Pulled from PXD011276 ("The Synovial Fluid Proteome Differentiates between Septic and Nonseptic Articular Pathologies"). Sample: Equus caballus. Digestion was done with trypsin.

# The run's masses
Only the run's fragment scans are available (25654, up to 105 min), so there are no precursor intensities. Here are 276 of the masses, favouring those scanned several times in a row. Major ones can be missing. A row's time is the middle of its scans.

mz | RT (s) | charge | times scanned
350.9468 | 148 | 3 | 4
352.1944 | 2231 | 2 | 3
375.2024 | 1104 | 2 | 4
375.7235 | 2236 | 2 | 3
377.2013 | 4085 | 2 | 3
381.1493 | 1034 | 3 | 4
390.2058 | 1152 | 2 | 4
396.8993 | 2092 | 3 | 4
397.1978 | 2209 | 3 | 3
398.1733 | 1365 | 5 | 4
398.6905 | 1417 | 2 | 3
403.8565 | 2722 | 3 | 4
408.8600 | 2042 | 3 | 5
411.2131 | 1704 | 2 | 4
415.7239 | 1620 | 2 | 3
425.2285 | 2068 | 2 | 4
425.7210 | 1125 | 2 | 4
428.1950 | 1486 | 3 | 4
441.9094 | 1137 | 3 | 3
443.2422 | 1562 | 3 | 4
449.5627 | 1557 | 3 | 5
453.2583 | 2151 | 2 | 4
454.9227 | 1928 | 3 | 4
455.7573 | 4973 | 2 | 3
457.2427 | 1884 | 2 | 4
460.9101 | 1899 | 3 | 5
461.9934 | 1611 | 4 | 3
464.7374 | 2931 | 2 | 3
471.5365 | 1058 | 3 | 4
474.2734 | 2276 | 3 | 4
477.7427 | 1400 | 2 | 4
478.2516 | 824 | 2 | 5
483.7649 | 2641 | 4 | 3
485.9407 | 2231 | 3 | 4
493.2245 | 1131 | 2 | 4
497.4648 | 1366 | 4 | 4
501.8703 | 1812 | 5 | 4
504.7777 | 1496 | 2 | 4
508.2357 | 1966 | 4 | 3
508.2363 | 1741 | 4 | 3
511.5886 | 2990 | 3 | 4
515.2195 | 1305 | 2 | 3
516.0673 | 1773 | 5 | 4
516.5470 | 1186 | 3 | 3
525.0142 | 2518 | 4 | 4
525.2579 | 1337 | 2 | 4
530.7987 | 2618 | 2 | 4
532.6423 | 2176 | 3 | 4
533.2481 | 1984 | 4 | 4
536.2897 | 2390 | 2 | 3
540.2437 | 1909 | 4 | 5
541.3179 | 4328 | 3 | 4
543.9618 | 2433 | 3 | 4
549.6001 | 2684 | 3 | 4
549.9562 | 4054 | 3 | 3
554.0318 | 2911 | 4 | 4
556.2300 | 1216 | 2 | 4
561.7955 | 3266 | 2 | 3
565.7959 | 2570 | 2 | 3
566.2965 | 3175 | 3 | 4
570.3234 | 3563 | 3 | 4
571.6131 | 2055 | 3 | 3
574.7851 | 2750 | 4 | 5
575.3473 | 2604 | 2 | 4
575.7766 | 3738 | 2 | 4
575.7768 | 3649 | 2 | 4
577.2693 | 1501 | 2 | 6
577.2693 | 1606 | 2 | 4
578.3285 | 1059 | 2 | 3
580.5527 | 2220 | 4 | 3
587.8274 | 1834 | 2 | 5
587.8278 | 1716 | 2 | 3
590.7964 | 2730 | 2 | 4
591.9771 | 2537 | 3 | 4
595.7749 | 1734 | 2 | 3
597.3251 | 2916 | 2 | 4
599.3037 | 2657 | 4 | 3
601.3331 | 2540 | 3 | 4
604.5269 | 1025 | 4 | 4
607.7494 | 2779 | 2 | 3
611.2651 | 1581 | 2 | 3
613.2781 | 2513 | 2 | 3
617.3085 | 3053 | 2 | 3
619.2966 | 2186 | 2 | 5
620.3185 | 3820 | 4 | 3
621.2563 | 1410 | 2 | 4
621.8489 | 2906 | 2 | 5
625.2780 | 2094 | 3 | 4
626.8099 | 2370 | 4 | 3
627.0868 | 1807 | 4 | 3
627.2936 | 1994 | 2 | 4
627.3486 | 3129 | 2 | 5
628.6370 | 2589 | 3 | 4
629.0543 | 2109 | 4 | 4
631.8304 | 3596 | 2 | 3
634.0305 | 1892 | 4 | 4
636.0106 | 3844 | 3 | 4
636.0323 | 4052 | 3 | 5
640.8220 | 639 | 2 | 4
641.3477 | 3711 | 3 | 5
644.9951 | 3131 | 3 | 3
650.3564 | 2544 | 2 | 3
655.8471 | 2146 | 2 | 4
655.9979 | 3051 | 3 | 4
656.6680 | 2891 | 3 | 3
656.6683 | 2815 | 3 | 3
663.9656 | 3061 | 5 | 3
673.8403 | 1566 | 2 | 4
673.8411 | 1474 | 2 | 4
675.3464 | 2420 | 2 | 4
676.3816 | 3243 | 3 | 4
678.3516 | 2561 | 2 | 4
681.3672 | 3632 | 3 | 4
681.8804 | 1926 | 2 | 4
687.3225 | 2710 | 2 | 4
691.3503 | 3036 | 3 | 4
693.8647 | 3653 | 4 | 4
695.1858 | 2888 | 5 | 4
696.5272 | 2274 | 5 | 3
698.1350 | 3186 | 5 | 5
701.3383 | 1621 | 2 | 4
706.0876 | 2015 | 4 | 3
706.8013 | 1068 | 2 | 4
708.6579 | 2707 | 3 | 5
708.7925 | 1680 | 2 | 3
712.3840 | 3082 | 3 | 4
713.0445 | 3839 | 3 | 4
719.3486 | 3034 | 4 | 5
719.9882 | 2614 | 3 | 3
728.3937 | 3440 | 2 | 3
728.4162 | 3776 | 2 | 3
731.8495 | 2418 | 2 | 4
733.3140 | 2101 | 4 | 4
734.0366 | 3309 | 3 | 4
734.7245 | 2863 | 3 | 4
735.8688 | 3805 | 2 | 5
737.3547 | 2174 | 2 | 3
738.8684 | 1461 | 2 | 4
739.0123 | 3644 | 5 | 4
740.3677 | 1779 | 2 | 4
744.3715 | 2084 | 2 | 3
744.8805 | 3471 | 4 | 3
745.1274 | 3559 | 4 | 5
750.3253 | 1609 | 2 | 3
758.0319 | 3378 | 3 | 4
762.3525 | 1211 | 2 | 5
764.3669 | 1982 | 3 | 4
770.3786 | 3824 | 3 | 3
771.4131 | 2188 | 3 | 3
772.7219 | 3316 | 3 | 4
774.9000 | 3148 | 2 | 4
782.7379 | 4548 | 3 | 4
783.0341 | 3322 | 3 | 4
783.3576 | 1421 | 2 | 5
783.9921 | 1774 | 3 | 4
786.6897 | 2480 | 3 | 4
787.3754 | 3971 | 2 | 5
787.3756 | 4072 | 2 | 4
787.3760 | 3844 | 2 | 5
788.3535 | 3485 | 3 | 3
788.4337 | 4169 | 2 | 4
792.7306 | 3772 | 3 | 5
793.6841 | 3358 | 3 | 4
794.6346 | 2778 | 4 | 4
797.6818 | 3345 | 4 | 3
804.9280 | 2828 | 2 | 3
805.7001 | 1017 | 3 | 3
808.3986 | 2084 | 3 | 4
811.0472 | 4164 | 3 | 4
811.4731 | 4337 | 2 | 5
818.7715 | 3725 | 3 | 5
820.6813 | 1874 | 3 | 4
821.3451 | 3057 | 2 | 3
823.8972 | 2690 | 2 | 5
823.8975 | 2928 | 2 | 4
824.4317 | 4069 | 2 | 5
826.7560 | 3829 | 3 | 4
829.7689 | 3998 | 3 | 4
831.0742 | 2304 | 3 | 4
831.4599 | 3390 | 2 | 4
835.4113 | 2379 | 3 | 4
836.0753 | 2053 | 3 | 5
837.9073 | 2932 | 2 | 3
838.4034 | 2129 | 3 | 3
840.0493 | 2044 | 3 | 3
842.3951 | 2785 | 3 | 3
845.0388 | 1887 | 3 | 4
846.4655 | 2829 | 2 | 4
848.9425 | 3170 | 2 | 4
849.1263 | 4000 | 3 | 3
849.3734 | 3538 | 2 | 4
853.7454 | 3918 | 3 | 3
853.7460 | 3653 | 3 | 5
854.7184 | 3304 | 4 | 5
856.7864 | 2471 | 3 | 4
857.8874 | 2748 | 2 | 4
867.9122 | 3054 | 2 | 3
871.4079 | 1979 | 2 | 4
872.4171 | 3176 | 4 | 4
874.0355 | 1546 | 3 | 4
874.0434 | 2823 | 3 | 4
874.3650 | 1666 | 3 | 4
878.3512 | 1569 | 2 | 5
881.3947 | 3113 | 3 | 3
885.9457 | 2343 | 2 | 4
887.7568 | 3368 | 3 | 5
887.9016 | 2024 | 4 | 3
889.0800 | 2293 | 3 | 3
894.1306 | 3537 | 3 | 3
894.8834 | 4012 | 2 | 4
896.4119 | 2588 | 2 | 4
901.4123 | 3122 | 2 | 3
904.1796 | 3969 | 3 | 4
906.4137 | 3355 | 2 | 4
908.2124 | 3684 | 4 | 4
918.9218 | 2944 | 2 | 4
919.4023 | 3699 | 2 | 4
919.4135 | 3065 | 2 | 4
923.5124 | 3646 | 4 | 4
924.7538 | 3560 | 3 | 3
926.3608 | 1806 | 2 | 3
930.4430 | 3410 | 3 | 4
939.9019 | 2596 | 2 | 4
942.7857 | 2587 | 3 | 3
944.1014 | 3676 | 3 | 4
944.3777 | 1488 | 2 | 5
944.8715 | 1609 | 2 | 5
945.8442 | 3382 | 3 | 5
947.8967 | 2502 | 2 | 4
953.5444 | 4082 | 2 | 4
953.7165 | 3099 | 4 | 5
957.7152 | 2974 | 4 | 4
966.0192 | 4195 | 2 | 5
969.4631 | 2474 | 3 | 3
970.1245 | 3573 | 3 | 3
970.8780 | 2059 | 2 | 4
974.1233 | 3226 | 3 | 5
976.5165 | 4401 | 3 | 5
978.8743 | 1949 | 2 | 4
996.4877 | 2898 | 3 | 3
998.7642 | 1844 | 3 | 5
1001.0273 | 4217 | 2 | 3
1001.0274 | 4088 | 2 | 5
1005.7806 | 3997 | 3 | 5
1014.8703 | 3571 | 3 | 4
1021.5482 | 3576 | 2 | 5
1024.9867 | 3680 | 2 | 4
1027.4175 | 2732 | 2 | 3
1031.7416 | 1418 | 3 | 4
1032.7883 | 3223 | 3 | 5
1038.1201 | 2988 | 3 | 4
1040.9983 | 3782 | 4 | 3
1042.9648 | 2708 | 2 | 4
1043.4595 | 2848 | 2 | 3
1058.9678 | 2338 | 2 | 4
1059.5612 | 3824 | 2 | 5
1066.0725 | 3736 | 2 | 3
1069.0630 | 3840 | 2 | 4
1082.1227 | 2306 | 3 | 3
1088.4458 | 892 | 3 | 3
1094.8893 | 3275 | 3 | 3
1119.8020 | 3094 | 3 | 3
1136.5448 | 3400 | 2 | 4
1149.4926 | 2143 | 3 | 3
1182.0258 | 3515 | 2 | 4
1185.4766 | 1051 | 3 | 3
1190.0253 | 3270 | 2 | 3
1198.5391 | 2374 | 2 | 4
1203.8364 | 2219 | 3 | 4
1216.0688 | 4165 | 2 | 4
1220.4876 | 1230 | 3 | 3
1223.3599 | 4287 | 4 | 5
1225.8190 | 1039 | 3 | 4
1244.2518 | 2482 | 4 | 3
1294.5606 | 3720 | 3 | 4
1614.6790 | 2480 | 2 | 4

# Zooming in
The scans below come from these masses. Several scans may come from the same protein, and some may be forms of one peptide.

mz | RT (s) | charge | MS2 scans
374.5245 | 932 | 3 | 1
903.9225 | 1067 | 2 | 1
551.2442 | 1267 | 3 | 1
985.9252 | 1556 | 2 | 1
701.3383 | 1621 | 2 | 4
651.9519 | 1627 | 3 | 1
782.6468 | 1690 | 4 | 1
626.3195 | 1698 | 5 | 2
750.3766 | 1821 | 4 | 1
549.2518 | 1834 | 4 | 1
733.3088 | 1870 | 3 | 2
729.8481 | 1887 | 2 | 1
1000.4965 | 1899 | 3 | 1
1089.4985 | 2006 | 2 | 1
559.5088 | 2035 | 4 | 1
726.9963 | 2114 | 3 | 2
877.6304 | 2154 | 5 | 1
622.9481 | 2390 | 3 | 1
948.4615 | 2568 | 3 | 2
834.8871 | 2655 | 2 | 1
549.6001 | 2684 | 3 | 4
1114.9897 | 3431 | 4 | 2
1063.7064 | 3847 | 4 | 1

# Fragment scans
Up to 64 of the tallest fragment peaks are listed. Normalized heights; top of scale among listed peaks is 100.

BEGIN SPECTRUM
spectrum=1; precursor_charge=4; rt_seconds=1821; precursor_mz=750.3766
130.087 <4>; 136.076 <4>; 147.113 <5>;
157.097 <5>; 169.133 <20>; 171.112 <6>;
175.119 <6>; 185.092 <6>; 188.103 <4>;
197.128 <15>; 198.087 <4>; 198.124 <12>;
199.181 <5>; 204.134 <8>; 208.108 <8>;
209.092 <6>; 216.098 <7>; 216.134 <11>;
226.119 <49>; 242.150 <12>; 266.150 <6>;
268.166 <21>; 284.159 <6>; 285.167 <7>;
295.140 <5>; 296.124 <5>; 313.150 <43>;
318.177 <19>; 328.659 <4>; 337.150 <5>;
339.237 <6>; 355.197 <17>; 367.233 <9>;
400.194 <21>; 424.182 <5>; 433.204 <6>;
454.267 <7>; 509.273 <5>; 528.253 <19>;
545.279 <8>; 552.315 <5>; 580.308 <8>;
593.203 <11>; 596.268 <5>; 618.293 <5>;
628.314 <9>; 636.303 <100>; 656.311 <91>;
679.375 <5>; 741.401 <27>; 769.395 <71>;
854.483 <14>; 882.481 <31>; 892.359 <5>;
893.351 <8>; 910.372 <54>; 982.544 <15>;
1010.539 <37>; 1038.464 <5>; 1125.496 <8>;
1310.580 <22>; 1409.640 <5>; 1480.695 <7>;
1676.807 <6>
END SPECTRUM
Peak annotations:
147.113: y1
204.134: y2
318.177: y3
433.204: y4
596.268: y5
910.372: y8
1038.464: y9
1125.496: y10
1310.580: y12
1409.640: y13
1480.695: y14
1676.807: y16
285.167: b2
400.194: b3
528.253: b4
656.311: b5
328.659: b5^2+
769.395: b6
882.481: b7
1010.539: b8
130.087: y1-NH3
892.359: y8-H2O
893.351: y8-NH3
628.314: a5
741.401: a6
854.483: a7
982.544: a8
157.097: int VG
169.133: int PV-CO
171.112: int VA
185.092: int SP
188.103: int QS-CO
197.128: int PV
198.087: int QS-H2O
198.124: int QP-CO
216.098: int QS
216.134: int SK
226.119: int QP
242.150: int QI
266.150: int SPV-H2O
268.166: int PVA
284.159: int SPV
295.140: int PQS-H2O
313.150: int PQS
355.197: int SPVA
367.233: int PVAV
509.273: int PQSPV
552.315: int PVAVGQ
580.308: int PQSPVA
593.203: int PGC(+57.02)YD
136.076: immonium Y
Ranking: {"RQDQQIIQPQSPVAVGQSKPGC(+57.02)YDNGK": "high"}
Protein: Fibronectin (FN1, Q28377)

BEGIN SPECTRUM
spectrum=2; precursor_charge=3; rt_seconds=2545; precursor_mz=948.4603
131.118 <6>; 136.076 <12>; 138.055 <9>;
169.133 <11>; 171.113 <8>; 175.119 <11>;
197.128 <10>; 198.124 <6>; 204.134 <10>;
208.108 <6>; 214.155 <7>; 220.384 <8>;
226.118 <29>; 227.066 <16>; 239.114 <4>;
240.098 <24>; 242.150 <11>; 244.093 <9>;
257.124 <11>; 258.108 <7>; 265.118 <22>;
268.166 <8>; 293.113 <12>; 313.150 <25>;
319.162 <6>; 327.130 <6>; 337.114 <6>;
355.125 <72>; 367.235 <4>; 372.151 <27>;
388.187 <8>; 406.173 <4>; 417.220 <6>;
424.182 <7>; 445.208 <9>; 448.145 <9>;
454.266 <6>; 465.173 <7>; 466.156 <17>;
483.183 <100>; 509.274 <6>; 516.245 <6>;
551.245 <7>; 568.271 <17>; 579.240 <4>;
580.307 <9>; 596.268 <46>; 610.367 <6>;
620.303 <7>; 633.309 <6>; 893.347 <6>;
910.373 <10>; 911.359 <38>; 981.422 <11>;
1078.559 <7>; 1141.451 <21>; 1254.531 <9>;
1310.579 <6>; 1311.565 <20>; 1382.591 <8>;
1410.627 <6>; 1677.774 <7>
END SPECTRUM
Peak annotations:
204.134: y2
319.162: y3
911.359: y8
1254.531: y11
1311.565: y12
1410.627: y13
1677.774: y16
244.093: b2
372.151: b3
579.240: y5-H2O
893.347: y8-H2O
227.066: b2-NH3
355.125: b3-NH3
483.183: b4-NH3
596.268: b5-NH3
169.133: int PV-CO
171.113: int VA
197.128: int PV
198.124: int QP-CO
214.155: int QI-CO
226.118: int QP
242.150: int QI
257.124: int QQ
268.166: int PVA
313.150: int PQS
367.235: int PVAV
509.274: int PQSPV
580.307: int PQSPVA
136.076: immonium Y
Ranking: {"QDQQIIQPQSPVAVGQSKPGC(+57.02)YDN(+0.98)GK": "fairly high"}
Protein: Fibronectin (FN1, Q28377)

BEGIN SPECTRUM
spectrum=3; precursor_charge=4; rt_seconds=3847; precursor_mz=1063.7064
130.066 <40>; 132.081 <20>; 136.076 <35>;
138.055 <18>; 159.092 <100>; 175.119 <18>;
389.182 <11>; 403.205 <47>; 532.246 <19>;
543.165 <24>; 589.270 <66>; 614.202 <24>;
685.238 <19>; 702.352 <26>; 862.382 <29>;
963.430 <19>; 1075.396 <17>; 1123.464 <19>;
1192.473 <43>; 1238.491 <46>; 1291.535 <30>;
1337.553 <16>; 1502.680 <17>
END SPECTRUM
Peak annotations:
175.119: y1
403.205: y4
532.246: y5
589.270: y6
702.352: y7
862.382: y8
963.430: y9
1123.464: y10
1238.491: y11
1337.553: y12
543.165: b4
614.202: b5
685.238: b6
1192.473: b11
1291.535: b12
1075.396: b10-H2O
389.182: int PYQ
136.076: immonium Y
159.092: immonium W
Ranking: {"C(+39.99)FDHAAGTSYVVGETWEKPYQGWMMVDC(+57.02)TC(+57.02)LGEGNGR": "very low"}
Protein: Fibronectin (FN1, Q28377), if the peptide is right

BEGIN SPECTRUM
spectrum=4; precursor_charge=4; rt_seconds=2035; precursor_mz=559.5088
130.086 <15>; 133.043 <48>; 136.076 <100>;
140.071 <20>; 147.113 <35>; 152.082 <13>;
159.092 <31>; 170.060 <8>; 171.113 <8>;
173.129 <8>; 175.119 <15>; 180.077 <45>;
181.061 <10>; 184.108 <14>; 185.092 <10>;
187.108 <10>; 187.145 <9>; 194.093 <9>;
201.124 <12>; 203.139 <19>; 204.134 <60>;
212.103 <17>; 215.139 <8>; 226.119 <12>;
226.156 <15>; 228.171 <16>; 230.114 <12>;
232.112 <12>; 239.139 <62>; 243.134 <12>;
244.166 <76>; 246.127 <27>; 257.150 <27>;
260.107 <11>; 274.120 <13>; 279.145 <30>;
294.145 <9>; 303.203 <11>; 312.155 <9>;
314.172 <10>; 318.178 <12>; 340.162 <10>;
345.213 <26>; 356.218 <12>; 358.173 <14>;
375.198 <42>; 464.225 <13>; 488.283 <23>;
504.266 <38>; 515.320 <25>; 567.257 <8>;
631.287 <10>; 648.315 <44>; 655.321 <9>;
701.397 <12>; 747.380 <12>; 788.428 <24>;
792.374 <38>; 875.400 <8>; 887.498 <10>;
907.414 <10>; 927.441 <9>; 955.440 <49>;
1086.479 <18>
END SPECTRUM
Peak annotations:
147.113: y1
204.134: y2
318.178: y3
375.198: y4
488.283: y5
648.315: y6
747.380: y7
907.414: y8
792.374: b7
955.440: b8
1086.479: b9
130.086: y1-NH3
187.108: y2-NH3
358.173: y4-NH3
631.287: y6-NH3
927.441: a8
133.043: immonium C(cam)
136.076: immonium Y
Ranking: {"(+57.02)-RPHETGGYMLEC(+57.02)VC(+57.02)LGNGK": "low", "RPH(+57.02)ETGGYMLEC(+57.02)VC(+57.02)LGNGK": "very low"}
Protein: Fibronectin (FN1, Q28377), if the peptide is right

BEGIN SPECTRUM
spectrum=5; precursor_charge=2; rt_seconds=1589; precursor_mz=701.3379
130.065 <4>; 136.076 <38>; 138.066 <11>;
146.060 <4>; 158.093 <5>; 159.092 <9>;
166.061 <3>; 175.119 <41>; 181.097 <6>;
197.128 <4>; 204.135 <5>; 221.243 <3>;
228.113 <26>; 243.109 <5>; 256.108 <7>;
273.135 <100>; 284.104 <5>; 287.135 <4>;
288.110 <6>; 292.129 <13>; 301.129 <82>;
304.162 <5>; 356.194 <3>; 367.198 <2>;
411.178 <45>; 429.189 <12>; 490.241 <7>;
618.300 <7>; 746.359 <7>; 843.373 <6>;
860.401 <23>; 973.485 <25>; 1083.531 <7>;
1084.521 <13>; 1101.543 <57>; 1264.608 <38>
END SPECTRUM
Peak annotations:
175.119: y1
304.162: y2
490.241: y3
618.300: y4
746.359: y5
860.401: y6
973.485: y7
1101.543: y8
1264.608: y9
301.129: b2
429.189: b3
158.093: y1-NH3
287.135: y2-NH3
843.373: y6-NH3
1083.531: y8-H2O
1084.521: y8-NH3
411.178: b3-H2O
273.135: a2
243.109: int NQ
292.129: int YQ
356.194: int QIN
136.076: immonium Y
159.092: immonium W
Ranking: {"HYQINQQWER": "high"}
Protein: Fibronectin (FN1, Q28377)

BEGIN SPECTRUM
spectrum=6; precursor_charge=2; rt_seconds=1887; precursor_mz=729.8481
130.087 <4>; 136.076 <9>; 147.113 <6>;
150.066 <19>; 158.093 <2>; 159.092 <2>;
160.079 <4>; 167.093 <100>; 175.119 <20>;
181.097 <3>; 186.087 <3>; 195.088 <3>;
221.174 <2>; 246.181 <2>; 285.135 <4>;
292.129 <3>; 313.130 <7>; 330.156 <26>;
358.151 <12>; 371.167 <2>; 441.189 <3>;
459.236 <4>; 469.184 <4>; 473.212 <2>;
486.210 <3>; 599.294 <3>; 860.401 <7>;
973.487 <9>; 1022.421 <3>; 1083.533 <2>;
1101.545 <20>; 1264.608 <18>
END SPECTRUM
Against scan 5, this peptide measures about 57.02 Da heavier. Recurring here: scan 5's y1, y6, y7, y8 and y9. Moved by the same mass: scan 5's b2 to 358.151, b3 to 486.210.
Peak annotations:
175.119: y1
860.401: y6
973.487: y7
1101.545: y8
1264.608: y9
195.088: b1
358.151: b2
486.210: b3
599.294: b4
158.093: y1-NH3
473.212: y3-NH3
1083.533: y8-H2O
469.184: b3-NH3
167.093: a1
330.156: a2
292.129: int YQ
371.167: int NQQ
136.076: immonium Y
159.092: immonium W
Ranking: {"(+57.02)-HYQINQQWER": "low", "H(+57.02)YQINQQWER": "very low"}
Protein: Fibronectin (FN1, Q28377)

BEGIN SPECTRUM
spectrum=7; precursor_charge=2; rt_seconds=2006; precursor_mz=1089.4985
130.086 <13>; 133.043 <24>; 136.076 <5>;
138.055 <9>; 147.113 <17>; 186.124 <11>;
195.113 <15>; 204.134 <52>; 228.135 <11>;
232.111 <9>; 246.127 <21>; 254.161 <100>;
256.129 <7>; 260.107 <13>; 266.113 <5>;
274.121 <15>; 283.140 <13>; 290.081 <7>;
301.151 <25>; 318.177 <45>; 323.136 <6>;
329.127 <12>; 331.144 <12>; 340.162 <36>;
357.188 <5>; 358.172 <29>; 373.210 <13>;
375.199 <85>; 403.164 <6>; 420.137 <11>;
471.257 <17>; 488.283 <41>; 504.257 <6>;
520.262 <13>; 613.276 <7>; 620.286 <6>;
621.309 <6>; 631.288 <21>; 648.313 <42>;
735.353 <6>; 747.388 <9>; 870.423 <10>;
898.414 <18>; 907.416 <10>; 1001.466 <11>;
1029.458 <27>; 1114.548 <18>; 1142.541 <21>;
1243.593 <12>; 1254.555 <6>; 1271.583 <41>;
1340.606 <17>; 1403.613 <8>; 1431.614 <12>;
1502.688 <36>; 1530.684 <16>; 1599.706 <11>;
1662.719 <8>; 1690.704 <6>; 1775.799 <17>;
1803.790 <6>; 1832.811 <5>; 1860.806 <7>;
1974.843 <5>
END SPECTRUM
Peak annotations:
147.113: y1
204.134: y2
318.177: y3
375.199: y4
488.283: y5
648.313: y6
747.388: y7
907.416: y8
254.161: b2
520.262: b4
621.309: b5
735.353: b7
898.414: b8
1029.458: b9
1142.541: b10
1271.583: b11
1431.614: b12
1530.684: b13
1690.704: b14
1803.790: b15
1860.806: b16
130.086: y1-NH3
186.124: y2-H2O
301.151: y3-NH3
357.188: y4-H2O
358.172: y4-NH3
471.257: y5-NH3
631.288: y6-NH3
373.210: b3-H2O
1254.555: b11-NH3
870.423: a8
1001.466: a9
1114.548: a10
1243.593: a11
1403.613: a12
1502.688: a13
1662.719: a14
1775.799: a15
232.111: int C(+57.02)V-CO
246.127: int C(+57.02)L-CO
260.107: int C(+57.02)V
274.121: int C(+57.02)L
290.081: int EC(+57.02)
331.144: int C(+57.02)LG
403.164: int LEC(+57.02)
420.137: int C(+57.02)VC(+57.02)
133.043: immonium C(cam)
136.076: immonium Y
Ranking: {"RPHETGGYMLEC(+57.02)VC(+57.02)LGNGK": "high"}
Protein: Fibronectin (FN1, Q28377)

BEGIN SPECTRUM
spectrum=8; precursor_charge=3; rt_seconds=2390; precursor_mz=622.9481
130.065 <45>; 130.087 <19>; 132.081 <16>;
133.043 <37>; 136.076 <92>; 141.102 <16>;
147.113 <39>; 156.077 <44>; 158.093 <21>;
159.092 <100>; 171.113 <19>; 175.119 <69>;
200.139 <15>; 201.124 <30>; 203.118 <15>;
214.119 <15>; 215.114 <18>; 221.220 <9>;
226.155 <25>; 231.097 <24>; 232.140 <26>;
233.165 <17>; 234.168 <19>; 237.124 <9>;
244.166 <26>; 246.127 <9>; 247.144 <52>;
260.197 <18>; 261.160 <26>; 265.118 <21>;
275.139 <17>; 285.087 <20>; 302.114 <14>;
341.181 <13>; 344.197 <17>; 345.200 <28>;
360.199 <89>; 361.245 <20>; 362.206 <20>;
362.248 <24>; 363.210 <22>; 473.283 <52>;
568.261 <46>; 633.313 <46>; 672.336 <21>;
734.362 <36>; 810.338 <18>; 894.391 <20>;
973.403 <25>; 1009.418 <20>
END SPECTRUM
Peak annotations:
175.119: y1
232.140: y2
360.199: y4
473.283: y5
633.313: y6
734.362: y7
894.391: y8
1009.418: y9
226.155: b2
341.181: b3
672.336: b6
158.093: y1-NH3
215.114: y2-NH3
133.043: immonium C(cam)
159.092: immonium W
Ranking: {"PKDSMIWDC(+57.02)TC(+57.02)IGAGR": "high"}
Protein: Fibronectin (FN1, Q28377)

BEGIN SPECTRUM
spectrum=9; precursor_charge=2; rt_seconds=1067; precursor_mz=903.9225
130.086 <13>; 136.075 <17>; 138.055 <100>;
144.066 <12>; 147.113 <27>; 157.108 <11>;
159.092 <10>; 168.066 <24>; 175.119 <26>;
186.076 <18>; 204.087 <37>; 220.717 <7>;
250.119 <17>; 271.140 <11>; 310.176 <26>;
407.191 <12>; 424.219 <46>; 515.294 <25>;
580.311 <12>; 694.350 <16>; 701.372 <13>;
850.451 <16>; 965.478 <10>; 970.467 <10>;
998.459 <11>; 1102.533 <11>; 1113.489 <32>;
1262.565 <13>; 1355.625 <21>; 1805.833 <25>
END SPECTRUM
Peak annotations:
147.113: y1
310.176: y2
424.219: y3
580.311: y5
694.350: y6
515.294: b4
701.372: b5
998.459: b7
1113.489: b8
130.086: y1-NH3
407.191: y3-NH3
970.467: a7
271.140: int NGV
136.075: immonium Y
159.092: immonium W
Ranking: {"RKTEWC(+57.02)HDNGVNYK": "high"}
Protein: a variant or close relative of Fibronectin (FN1, Q28377)

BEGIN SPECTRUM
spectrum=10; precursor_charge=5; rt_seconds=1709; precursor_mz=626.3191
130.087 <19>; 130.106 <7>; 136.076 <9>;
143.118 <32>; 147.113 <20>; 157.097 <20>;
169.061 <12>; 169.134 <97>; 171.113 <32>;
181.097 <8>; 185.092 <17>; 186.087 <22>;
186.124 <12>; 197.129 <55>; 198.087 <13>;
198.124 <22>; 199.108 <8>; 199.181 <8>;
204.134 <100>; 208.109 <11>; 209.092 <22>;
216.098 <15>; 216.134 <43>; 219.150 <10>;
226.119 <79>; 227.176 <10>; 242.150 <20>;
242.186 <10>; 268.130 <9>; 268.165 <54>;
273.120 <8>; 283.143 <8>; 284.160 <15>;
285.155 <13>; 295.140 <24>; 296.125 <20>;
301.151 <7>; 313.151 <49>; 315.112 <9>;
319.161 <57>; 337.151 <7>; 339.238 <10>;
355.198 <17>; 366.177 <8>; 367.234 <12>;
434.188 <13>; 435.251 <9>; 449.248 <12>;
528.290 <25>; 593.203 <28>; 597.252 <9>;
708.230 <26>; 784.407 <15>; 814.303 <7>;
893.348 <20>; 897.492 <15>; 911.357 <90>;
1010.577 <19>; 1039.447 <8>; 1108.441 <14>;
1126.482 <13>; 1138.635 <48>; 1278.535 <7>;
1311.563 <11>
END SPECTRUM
Against scan 2, the neutral mass is about 284.20 Da heavier. Recurring here: scan 2's y2, y3, y8 and y12. Moved by the same mass: scan 2's b2 to 528.290 (b4 here).
Peak annotations:
147.113: y1
204.134: y2
319.161: y3
434.188: y4
597.252: y5
814.303: y7
911.357: y8
1039.447: y9
1126.482: y10
1311.563: y12
528.290: b4
784.407: b6
897.492: b7
449.248: b7^2+
1010.577: b8
1138.635: b9
130.087: y1-NH3
186.124: y2-H2O
301.151: y3-H2O
893.348: y8-H2O
268.165: int PVA
273.120: int GQS
284.160: int SPV
285.155: int VGQ
295.140: int PQS-H2O
313.151: int PQS
315.112: int PGC(+57.02)
355.198: int SPVA
367.234: int PVAV
593.203: int PGC(+57.02)YD
708.230: int PGC(+57.02)YDN(+0.98)
136.076: immonium Y
Ranking: {"KRQDQQIIQPQSPVAVGQSKPGC(+57.02)YDN(+0.98)GK": "high"}
Protein: Fibronectin (FN1, Q28377)

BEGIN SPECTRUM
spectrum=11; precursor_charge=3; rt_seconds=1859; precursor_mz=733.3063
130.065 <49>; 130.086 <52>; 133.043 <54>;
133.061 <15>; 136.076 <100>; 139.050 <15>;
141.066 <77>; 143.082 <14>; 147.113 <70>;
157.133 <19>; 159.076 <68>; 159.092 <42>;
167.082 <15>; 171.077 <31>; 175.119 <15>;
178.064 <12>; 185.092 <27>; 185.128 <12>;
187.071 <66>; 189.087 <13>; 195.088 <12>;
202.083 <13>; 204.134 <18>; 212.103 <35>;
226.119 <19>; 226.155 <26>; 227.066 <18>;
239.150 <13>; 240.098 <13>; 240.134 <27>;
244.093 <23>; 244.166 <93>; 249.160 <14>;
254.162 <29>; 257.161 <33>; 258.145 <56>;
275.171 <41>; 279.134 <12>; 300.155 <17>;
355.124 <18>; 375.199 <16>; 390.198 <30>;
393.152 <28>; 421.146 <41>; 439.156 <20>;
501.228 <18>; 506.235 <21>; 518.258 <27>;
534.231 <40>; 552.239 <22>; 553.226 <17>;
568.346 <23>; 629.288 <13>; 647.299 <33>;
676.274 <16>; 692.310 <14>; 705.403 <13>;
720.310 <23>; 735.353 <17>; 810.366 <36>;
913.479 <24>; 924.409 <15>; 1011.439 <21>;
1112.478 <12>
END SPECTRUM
Peak annotations:
147.113: y1
275.171: y2
390.198: y3
518.258: y4
647.299: y5
810.366: y6
924.409: y7
1011.439: y8
1112.478: y9
439.156: b4
552.239: b5
130.086: y1-NH3
257.161: y2-H2O
258.145: y2-NH3
501.228: y4-NH3
629.288: y5-H2O
227.066: b2-H2O
421.146: b4-H2O
534.231: b5-H2O
720.310: b6-H2O
133.043: immonium C(cam)
136.076: immonium Y
159.092: immonium W
Ranking: {"Q(+0.98)DGHLWC(+57.02)STTSNYEQDQK": "fairly high"}
Protein: Fibronectin (FN1, Q28377)

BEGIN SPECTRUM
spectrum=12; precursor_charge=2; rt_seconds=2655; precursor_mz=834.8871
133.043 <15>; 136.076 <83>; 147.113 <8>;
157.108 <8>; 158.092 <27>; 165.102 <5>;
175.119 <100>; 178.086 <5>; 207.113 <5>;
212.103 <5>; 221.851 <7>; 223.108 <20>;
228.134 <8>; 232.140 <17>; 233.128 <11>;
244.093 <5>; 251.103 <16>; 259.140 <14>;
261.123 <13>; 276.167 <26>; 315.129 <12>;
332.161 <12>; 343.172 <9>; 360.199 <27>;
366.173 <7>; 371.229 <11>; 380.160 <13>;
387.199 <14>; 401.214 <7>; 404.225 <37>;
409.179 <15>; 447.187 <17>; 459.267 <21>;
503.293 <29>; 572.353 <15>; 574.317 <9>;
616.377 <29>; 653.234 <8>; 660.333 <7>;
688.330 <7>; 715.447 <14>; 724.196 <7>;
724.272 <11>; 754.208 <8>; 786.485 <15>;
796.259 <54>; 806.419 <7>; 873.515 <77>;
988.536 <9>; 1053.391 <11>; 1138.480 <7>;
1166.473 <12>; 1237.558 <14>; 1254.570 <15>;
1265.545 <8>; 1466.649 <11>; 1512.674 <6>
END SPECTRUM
Peak annotations:
175.119: y1
276.167: y2
404.225: y3
503.293: y4
616.377: y5
715.447: y6
786.485: y7
873.515: y8
251.103: b2
796.259: b6
1053.391: b9
1166.473: b10
1265.545: b11
157.108: y1-H2O
158.092: y1-NH3
259.140: y2-NH3
387.199: y3-NH3
1254.570: y11-NH3
380.160: b3-H2O
223.108: a2
1138.480: a10
1237.558: a11
228.134: int VQ
371.229: int SAVL
133.043: immonium C(cam)
136.076: immonium Y
Ranking: {"YSFC(+57.02)TDSAVLVQTR with a sodium ion in place of a proton (+21.982 Da) (unlocalised)": "fairly high"}
Protein: Fibronectin (FN1, Q28377)

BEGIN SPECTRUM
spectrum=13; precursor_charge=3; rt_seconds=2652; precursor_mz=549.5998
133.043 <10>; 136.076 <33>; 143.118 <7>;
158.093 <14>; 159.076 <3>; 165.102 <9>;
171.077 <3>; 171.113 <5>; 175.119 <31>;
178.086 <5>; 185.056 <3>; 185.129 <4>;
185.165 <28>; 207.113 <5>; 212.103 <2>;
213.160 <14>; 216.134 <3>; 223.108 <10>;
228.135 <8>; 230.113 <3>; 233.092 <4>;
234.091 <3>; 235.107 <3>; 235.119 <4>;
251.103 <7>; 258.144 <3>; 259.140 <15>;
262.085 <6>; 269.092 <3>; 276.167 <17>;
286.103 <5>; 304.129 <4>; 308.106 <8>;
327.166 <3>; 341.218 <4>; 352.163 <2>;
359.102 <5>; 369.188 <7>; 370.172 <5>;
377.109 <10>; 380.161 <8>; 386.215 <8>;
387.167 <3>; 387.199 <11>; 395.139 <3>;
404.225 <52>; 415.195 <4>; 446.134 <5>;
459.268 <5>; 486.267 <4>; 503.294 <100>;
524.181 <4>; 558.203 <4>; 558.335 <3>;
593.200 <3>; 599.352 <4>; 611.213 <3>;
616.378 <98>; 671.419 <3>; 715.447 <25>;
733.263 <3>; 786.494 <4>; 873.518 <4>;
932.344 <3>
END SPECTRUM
Relative to scan 12, the neutral mass is about 21.98 Da lighter. The peaks in common include scan 12's b2, y1, y2, y3, y4, y5, y6 and y8.
Peak annotations:
175.119: y1
276.167: y2
404.225: y3
503.294: y4
616.378: y5
715.447: y6
873.518: y8
251.103: b2
558.203: b4
932.344: b8
158.093: y1-NH3
259.140: y2-NH3
386.215: y3-H2O
387.199: y3-NH3
486.267: y4-NH3
599.352: y5-NH3
233.092: b2-H2O
380.161: b3-H2O
223.108: a2
370.172: a3
143.118: int AV-CO
159.076: int SA
171.113: int AV
185.165: int VL-CO
207.113: int SF-CO
212.103: int QT-H2O
213.160: int VL
228.135: int VQ
230.113: int QT
234.091: int C(+57.02)T-CO
235.107: int SF
258.144: int SAV
262.085: int C(+57.02)T
308.106: int FC(+57.02)
341.218: int LVQ
395.139: int SFC(+57.02)
524.181: int FC(+57.02)TD
133.043: immonium C(cam)
136.076: immonium Y
Ranking: {"YSFC(+57.02)TDSAVLVQTR": "high"}
Protein: Fibronectin (FN1, Q28377)

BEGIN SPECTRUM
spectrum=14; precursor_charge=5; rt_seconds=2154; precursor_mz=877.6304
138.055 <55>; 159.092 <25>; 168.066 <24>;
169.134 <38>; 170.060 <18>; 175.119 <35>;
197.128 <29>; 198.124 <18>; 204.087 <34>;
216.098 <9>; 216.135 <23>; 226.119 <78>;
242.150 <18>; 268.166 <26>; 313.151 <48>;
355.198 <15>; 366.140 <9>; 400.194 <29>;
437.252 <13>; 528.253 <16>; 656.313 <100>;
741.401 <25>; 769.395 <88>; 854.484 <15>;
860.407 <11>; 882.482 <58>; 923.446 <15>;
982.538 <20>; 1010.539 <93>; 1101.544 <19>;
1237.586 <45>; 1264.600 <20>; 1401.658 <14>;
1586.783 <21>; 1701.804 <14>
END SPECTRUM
Peak annotations:
175.119: y1
860.407: y6
1101.544: y8
1264.600: y9
1401.658: y10
1586.783: y12
1701.804: y13
400.194: b3
528.253: b4
656.313: b5
769.395: b6
882.482: b7
1010.539: b8
741.401: a6
854.484: a7
982.538: a8
169.134: int PV-CO
197.128: int PV
198.124: int QP-CO
216.098: int QS
216.135: int SK
226.119: int QP
242.150: int QI
268.166: int PVA
313.151: int PQS
355.198: int SPVA
159.092: immonium W
Ranking: {"RQDQQIIQPQSPVAVGQSKPGC(+57.02)YDN(+0.98)GKHYQINQQWER isolated at M+2": "fairly high"}
Protein: Fibronectin (FN1, Q28377)

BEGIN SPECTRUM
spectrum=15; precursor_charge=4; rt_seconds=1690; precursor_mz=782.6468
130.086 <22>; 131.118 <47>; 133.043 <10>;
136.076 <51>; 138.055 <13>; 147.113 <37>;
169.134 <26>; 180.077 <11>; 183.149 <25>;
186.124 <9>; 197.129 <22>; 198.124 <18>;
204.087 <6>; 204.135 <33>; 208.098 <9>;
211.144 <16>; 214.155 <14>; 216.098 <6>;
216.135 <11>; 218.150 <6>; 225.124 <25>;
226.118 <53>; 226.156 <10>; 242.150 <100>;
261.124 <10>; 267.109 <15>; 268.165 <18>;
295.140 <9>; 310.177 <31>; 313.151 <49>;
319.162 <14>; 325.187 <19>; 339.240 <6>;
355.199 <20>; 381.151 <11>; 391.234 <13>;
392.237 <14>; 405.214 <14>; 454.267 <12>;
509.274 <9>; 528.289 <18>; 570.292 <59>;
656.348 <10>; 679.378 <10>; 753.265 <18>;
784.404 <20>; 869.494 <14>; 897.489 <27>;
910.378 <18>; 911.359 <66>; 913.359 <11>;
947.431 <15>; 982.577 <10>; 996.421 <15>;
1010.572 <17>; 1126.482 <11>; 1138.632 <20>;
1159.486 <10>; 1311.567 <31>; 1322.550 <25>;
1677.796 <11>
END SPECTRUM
Same neutral mass as scan 10, at another charge and at about the same time. Shared peaks include that scan's b8, b9, y1, y2, y3, y8, y10 and y12.
Peak annotations:
147.113: y1
204.135: y2
319.162: y3
911.359: y8
1126.482: y10
1311.567: y12
1677.796: y16
528.289: b4
656.348: b5
784.404: b6
897.489: b7
1010.572: b8
1138.632: b9
130.086: y1-NH3
186.124: y2-H2O
869.494: a7
982.577: a8
268.165: int PVA
295.140: int PQS-H2O
313.151: int PQS
355.199: int SPVA
509.274: int PQSPV
133.043: immonium C(cam)
136.076: immonium Y
Ranking: {"KRQDQQIIQPQSPVAVGQSKPGC(+57.02)YDN(+0.98)GK": "fairly high"}
Protein: Fibronectin (FN1, Q28377)

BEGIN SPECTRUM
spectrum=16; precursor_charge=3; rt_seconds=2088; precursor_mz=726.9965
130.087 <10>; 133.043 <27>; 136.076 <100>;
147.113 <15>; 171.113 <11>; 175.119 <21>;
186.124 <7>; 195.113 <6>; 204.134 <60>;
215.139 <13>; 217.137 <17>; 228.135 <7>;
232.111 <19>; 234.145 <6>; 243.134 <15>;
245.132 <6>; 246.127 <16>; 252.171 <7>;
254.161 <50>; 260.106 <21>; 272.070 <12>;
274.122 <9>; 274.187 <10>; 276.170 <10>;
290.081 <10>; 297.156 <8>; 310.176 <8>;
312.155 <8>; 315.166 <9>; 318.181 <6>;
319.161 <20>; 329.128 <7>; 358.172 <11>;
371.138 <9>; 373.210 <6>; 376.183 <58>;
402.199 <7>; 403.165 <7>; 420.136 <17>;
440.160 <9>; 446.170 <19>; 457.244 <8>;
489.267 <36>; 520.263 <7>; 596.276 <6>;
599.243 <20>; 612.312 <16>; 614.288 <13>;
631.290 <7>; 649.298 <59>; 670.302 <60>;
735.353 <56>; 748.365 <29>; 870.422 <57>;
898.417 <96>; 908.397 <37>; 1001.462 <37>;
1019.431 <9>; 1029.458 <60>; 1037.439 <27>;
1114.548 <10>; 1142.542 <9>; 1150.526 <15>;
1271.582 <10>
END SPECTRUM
Against scan 7, the neutral mass is about 0.99 Da heavier. Shared peaks include that scan's b4, b7, b8, b9, b10, b11, y1 and y2. Shifted by that mass: that scan's y3 to 319.161, y4 to 376.183, y5 to 489.267, y6 to 649.298, y7 to 748.365.
Peak annotations:
147.113: y1
204.134: y2
319.161: y3
376.183: y4
489.267: y5
649.298: y6
748.365: y7
908.397: y8
1037.439: y9
1150.526: y10
254.161: b2
520.263: b4
735.353: b7
898.417: b8
1029.458: b9
1142.542: b10
1271.582: b11
130.087: y1-NH3
186.124: y2-H2O
358.172: y4-H2O
1019.431: y9-H2O
373.210: b3-H2O
870.422: a8
1001.462: a9
1114.548: a10
171.113: int LG
215.139: int LE-CO
217.137: int ML-CO
232.111: int C(+57.02)V-CO
243.134: int LE
245.132: int ML
246.127: int C(+57.02)L-CO
260.106: int C(+57.02)V
272.070: int EC(+57.02)-H2O
274.122: int C(+57.02)L
290.081: int EC(+57.02)
403.165: int LEC(+57.02)
420.136: int C(+57.02)VC(+57.02)
446.170: int C(+57.02)LGN(+0.98)
133.043: immonium C(cam)
136.076: immonium Y
Ranking: {"RPHETGGYMLEC(+57.02)VC(+57.02)LGN(+0.98)GK": "high"}
Protein: Fibronectin (FN1, Q28377)

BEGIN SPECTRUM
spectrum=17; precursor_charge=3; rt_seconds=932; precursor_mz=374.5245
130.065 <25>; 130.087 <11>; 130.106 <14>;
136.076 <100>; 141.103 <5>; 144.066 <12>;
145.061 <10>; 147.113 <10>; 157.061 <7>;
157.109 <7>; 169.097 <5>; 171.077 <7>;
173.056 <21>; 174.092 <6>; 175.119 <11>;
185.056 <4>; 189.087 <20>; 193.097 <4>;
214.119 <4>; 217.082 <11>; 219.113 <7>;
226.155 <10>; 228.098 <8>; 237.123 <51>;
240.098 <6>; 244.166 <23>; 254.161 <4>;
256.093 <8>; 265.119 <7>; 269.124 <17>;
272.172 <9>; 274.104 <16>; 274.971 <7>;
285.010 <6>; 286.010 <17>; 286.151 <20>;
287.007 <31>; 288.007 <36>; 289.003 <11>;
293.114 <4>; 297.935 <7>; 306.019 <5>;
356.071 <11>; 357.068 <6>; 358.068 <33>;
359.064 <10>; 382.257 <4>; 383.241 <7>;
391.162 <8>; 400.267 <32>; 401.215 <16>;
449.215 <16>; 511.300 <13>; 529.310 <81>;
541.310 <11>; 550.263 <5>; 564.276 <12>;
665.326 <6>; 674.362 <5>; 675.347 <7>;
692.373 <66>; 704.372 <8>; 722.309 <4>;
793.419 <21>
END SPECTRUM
Peak annotations:
147.113: y1
244.166: y2
400.267: y3
529.310: y4
692.373: y5
793.419: y6
214.119: b2
130.087: y1-NH3
226.155: y2-H2O
382.257: y3-H2O
383.241: y3-NH3
511.300: y4-H2O
674.362: y5-H2O
675.347: y5-NH3
256.093: int GDT-H2O
274.104: int GDT
449.215: int YER
550.263: int TYER
136.076: immonium Y
Ranking: {"(+57.02)-VGDTYERPK": "medium"}
Protein: Fibronectin (FN1, Q28377), if the peptide is right

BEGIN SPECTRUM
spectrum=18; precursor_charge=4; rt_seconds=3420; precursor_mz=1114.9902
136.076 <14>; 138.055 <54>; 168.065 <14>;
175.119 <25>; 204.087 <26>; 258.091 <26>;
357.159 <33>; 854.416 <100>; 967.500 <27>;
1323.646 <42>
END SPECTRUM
Peak annotations:
175.119: y1
854.416: y7
967.500: y8
1323.646: y11
258.091: b2-H2O
357.159: int PC(+57.02)V
136.076: immonium Y
Ranking: {"QM(+15.99)LC(+57.02)TC(+57.02)LGNGVSC(+57.02)QETAVTQTYGGNSNGEPC(+57.02)VLPFTYNGR": "low"}
Protein: Fibronectin (FN1, Q28377), if the peptide is right

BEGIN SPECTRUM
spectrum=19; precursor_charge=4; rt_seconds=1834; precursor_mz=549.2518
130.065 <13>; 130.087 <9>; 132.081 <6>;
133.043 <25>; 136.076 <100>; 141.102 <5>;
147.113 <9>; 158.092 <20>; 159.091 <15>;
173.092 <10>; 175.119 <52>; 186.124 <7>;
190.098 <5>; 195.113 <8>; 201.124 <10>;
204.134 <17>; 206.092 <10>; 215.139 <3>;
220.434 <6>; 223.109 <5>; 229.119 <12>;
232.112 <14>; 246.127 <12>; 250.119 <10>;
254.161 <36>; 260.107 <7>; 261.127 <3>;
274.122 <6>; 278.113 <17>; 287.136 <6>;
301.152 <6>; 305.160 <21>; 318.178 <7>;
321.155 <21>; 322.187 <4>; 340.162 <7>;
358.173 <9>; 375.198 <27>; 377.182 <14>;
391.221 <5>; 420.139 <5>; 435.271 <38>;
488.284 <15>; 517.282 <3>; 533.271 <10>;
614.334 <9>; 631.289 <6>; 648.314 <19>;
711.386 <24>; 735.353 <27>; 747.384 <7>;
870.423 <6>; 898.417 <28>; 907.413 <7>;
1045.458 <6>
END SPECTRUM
Against scan 7, the neutral mass is about 16.00 Da heavier. The peaks in common include that scan's y1, y2, y3, y4, y5, y6, y7 and y8. Shifted by that mass: that scan's b9 to 1045.458.
Peak annotations:
147.113: y1
204.134: y2
318.178: y3
375.198: y4
488.284: y5
648.314: y6
747.384: y7
907.413: y8
254.161: b2
391.221: b3
735.353: b7
898.417: b8
1045.458: b9
130.087: y1-NH3
186.124: y2-H2O
301.152: y3-NH3
358.173: y4-NH3
631.289: y6-NH3
870.423: a8
232.112: int C(+57.02)V-CO
246.127: int C(+57.02)L-CO
260.107: int C(+57.02)V
261.127: int M(+15.99)L
274.122: int C(+57.02)L
278.113: int GGY
420.139: int C(+57.02)VC(+57.02)
133.043: immonium C(cam)
136.076: immonium Y
Ranking: {"RPHETGGYM(+15.99)LEC(+57.02)VC(+57.02)LGNGK": "high"}
Protein: Fibronectin (FN1, Q28377)

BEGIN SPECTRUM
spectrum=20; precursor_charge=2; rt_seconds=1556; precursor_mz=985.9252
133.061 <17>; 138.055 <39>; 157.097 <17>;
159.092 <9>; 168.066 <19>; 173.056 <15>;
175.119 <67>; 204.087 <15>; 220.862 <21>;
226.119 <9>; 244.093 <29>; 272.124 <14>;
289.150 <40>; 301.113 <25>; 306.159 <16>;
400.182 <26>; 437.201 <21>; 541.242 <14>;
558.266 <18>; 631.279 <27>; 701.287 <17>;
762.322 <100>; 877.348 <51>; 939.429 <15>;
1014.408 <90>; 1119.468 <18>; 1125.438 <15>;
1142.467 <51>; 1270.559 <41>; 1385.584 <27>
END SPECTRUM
Peak annotations:
175.119: y1
306.159: y2
437.201: y3
631.279: y5
762.322: y6
877.348: y7
1014.408: y8
1142.467: y9
1270.559: y10
1385.584: y11
157.097: b2
272.124: b3
400.182: b4
701.287: b6
1125.438: y9-NH3
939.429: b8-H2O
173.056: int GD
244.093: int DQ
301.113: int GDQ
558.266: int QWDK
159.092: immonium W
Ranking: {"VGDQWDKQHDMGHMMR": "high"}
Protein: Fibronectin (FN1, Q28377)

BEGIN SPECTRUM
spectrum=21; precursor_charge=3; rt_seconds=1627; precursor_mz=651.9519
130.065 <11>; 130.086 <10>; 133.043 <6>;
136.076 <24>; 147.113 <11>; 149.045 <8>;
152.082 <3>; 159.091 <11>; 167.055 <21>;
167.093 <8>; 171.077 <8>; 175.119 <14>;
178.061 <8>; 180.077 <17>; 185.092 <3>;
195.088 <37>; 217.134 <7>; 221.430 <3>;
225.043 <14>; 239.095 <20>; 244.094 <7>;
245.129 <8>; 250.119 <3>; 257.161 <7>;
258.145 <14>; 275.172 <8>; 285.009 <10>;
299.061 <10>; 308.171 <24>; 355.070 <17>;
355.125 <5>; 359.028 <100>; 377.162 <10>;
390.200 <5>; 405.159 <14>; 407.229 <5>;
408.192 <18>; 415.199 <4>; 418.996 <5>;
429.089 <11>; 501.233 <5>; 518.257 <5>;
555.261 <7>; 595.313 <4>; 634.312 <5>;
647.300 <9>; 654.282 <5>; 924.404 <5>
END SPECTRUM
Against scan 11, this peptide measures about 244.06 Da lighter. Recurring here: that scan's y1, y2, y3, y4, y5 and y7. Moved by the same mass: that scan's b4 to 195.088 (b2 here), b5 to 308.171 (b3 here).
Peak annotations:
147.113: y1
275.172: y2
390.200: y3
518.257: y4
647.300: y5
924.404: y7
195.088: b2
308.171: b3
654.282: b5
130.086: y1-NH3
257.161: y2-H2O
258.145: y2-NH3
501.233: y4-NH3
167.093: a2
133.043: immonium C(cam)
136.076: immonium Y
159.091: immonium W
Ranking: {"GHLWC(+57.02)STTSNYEQDQK": "high"}
Protein: Fibronectin (FN1, Q28377)

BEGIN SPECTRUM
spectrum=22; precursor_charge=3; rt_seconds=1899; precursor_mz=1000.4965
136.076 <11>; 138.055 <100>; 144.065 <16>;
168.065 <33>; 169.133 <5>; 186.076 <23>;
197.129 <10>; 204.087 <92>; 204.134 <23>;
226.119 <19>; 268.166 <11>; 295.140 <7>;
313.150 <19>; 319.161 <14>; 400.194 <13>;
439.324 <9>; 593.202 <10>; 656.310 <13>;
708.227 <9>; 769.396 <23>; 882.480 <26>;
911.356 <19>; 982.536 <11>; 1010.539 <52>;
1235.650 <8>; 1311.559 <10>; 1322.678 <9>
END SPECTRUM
Against scan 1, the neutral mass is about 0.99 Da heavier. The peaks in common include scan 1's b3, b5, b6, b7, b8 and y2. Shifted by that mass: that scan's y3 to 319.161, y8 to 911.356, y12 to 1311.559.
Peak annotations:
204.134: y2
319.161: y3
911.356: y8
1311.559: y12
400.194: b3
656.310: b5
769.396: b6
882.480: b7
1010.539: b8
1235.650: b10
1322.678: b11
982.536: a8
268.166: int PVA
295.140: int PQS-H2O
313.150: int PQS
593.202: int PGC(+57.02)YD
708.227: int PGC(+57.02)YDN(+0.98)
136.076: immonium Y
Ranking: {"RQDQQIIQPQSPVAVGQSKPGC(+57.02)YDN(+0.98)GK": "fairly high"}
Protein: Fibronectin (FN1, Q28377)

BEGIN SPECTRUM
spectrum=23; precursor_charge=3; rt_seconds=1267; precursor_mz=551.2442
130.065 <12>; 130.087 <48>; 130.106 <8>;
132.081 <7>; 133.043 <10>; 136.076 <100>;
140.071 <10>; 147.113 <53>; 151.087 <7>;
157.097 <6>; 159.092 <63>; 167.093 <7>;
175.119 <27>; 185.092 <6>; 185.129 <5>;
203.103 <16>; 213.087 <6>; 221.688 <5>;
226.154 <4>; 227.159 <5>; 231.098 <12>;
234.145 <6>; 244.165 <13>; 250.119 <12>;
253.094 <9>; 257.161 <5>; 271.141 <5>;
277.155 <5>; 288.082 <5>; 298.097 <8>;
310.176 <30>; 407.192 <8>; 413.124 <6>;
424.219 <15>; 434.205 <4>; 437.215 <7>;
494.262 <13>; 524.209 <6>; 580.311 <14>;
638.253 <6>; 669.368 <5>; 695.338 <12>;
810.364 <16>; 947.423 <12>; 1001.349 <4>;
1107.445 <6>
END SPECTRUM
Compared with scan 9, the neutral mass is about 155.12 Da lighter. Shared peaks include that scan's y1, y2, y3 and y5.
Peak annotations:
147.113: y1
310.176: y2
424.219: y3
580.311: y5
695.338: y6
810.364: y7
947.423: y8
1107.445: y9
130.087: y1-NH3
407.192: y3-NH3
157.097: int GV
203.103: int TE-CO
213.087: int TE-H2O
231.098: int TE
253.094: int HD
271.141: int GVN
288.082: int DN(+0.98)G
298.097: int C(+57.02)H
413.124: int C(+57.02)HD
434.205: int GVNY
133.043: immonium C(cam)
136.076: immonium Y
159.092: immonium W
Ranking: {"KTEWC(+57.02)HDN(+0.98)GVNYK": "high"}
Protein: a variant or close relative of Fibronectin (FN1, Q28377)

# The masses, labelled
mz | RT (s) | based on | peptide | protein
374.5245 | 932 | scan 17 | (+57.02)-VGDTYERPK (uncertain) | FN1, if the peptide is right
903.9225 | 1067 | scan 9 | RKTEWC(+57.02)HDNGVNYK | a variant or close relative of FN1
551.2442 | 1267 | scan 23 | KTEWC(+57.02)HDN(+0.98)GVNYK | a variant or close relative of FN1
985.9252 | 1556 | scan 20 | VGDQWDKQHDMGHMMR | FN1
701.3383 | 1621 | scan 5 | HYQINQQWER | FN1
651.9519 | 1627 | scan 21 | GHLWC(+57.02)STTSNYEQDQK | FN1
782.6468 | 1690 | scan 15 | KRQDQQIIQPQSPVAVGQSKPGC(+57.02)YDN(+0.98)GK | FN1
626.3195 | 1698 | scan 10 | KRQDQQIIQPQSPVAVGQSKPGC(+57.02)YDN(+0.98)GK | FN1
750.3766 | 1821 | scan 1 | RQDQQIIQPQSPVAVGQSKPGC(+57.02)YDNGK | FN1
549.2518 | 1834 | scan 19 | RPHETGGYM(+15.99)LEC(+57.02)VC(+57.02)LGNGK | FN1
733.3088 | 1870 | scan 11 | Q(+0.98)DGHLWC(+57.02)STTSNYEQDQK | FN1
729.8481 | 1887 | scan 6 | (+57.02)-HYQINQQWER (site uncertain) | FN1
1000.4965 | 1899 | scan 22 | RQDQQIIQPQSPVAVGQSKPGC(+57.02)YDN(+0.98)GK | FN1
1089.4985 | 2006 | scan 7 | RPHETGGYMLEC(+57.02)VC(+57.02)LGNGK | FN1
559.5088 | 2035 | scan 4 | (+57.02)-RPHETGGYMLEC(+57.02)VC(+57.02)LGNGK (uncertain) | FN1, if the peptide is right
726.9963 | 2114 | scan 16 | RPHETGGYMLEC(+57.02)VC(+57.02)LGN(+0.98)GK | FN1
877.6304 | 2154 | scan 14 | RQDQQIIQPQSPVAVGQSKPGC(+57.02)YDN(+0.98)GKHYQINQQWER isolated at M+2 | FN1
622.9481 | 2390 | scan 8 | PKDSMIWDC(+57.02)TC(+57.02)IGAGR | FN1
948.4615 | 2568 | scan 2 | QDQQIIQPQSPVAVGQSKPGC(+57.02)YDN(+0.98)GK | FN1
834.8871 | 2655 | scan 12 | YSFC(+57.02)TDSAVLVQTR + a sodium ion in place of a proton (+21.982 Da) (site open) | FN1
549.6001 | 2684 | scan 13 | YSFC(+57.02)TDSAVLVQTR | FN1
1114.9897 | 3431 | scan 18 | QM(+15.99)LC(+57.02)TC(+57.02)LGNGVSC(+57.02)QETAVTQTYGGNSNGEPC(+57.02)VLPFTYNGR (uncertain) | FN1, if the peptide is right
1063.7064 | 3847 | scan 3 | C(+39.99)FDHAAGTSYVVGETWEKPYQGWMMVDC(+57.02)TC(+57.02)LGEGNGR (only a guess) | FN1, if the peptide is right

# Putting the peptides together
- Scans 1, 2, 5, 6, 7, 8, 9, 10, 11, 12, 13, 14, 15, 16, 19, 20, 21, 22 and 23: 13 peptides of Fibronectin (FN1, Q28377) or of its close relatives. Scans 3, 4, 17 and 18 may belong here too.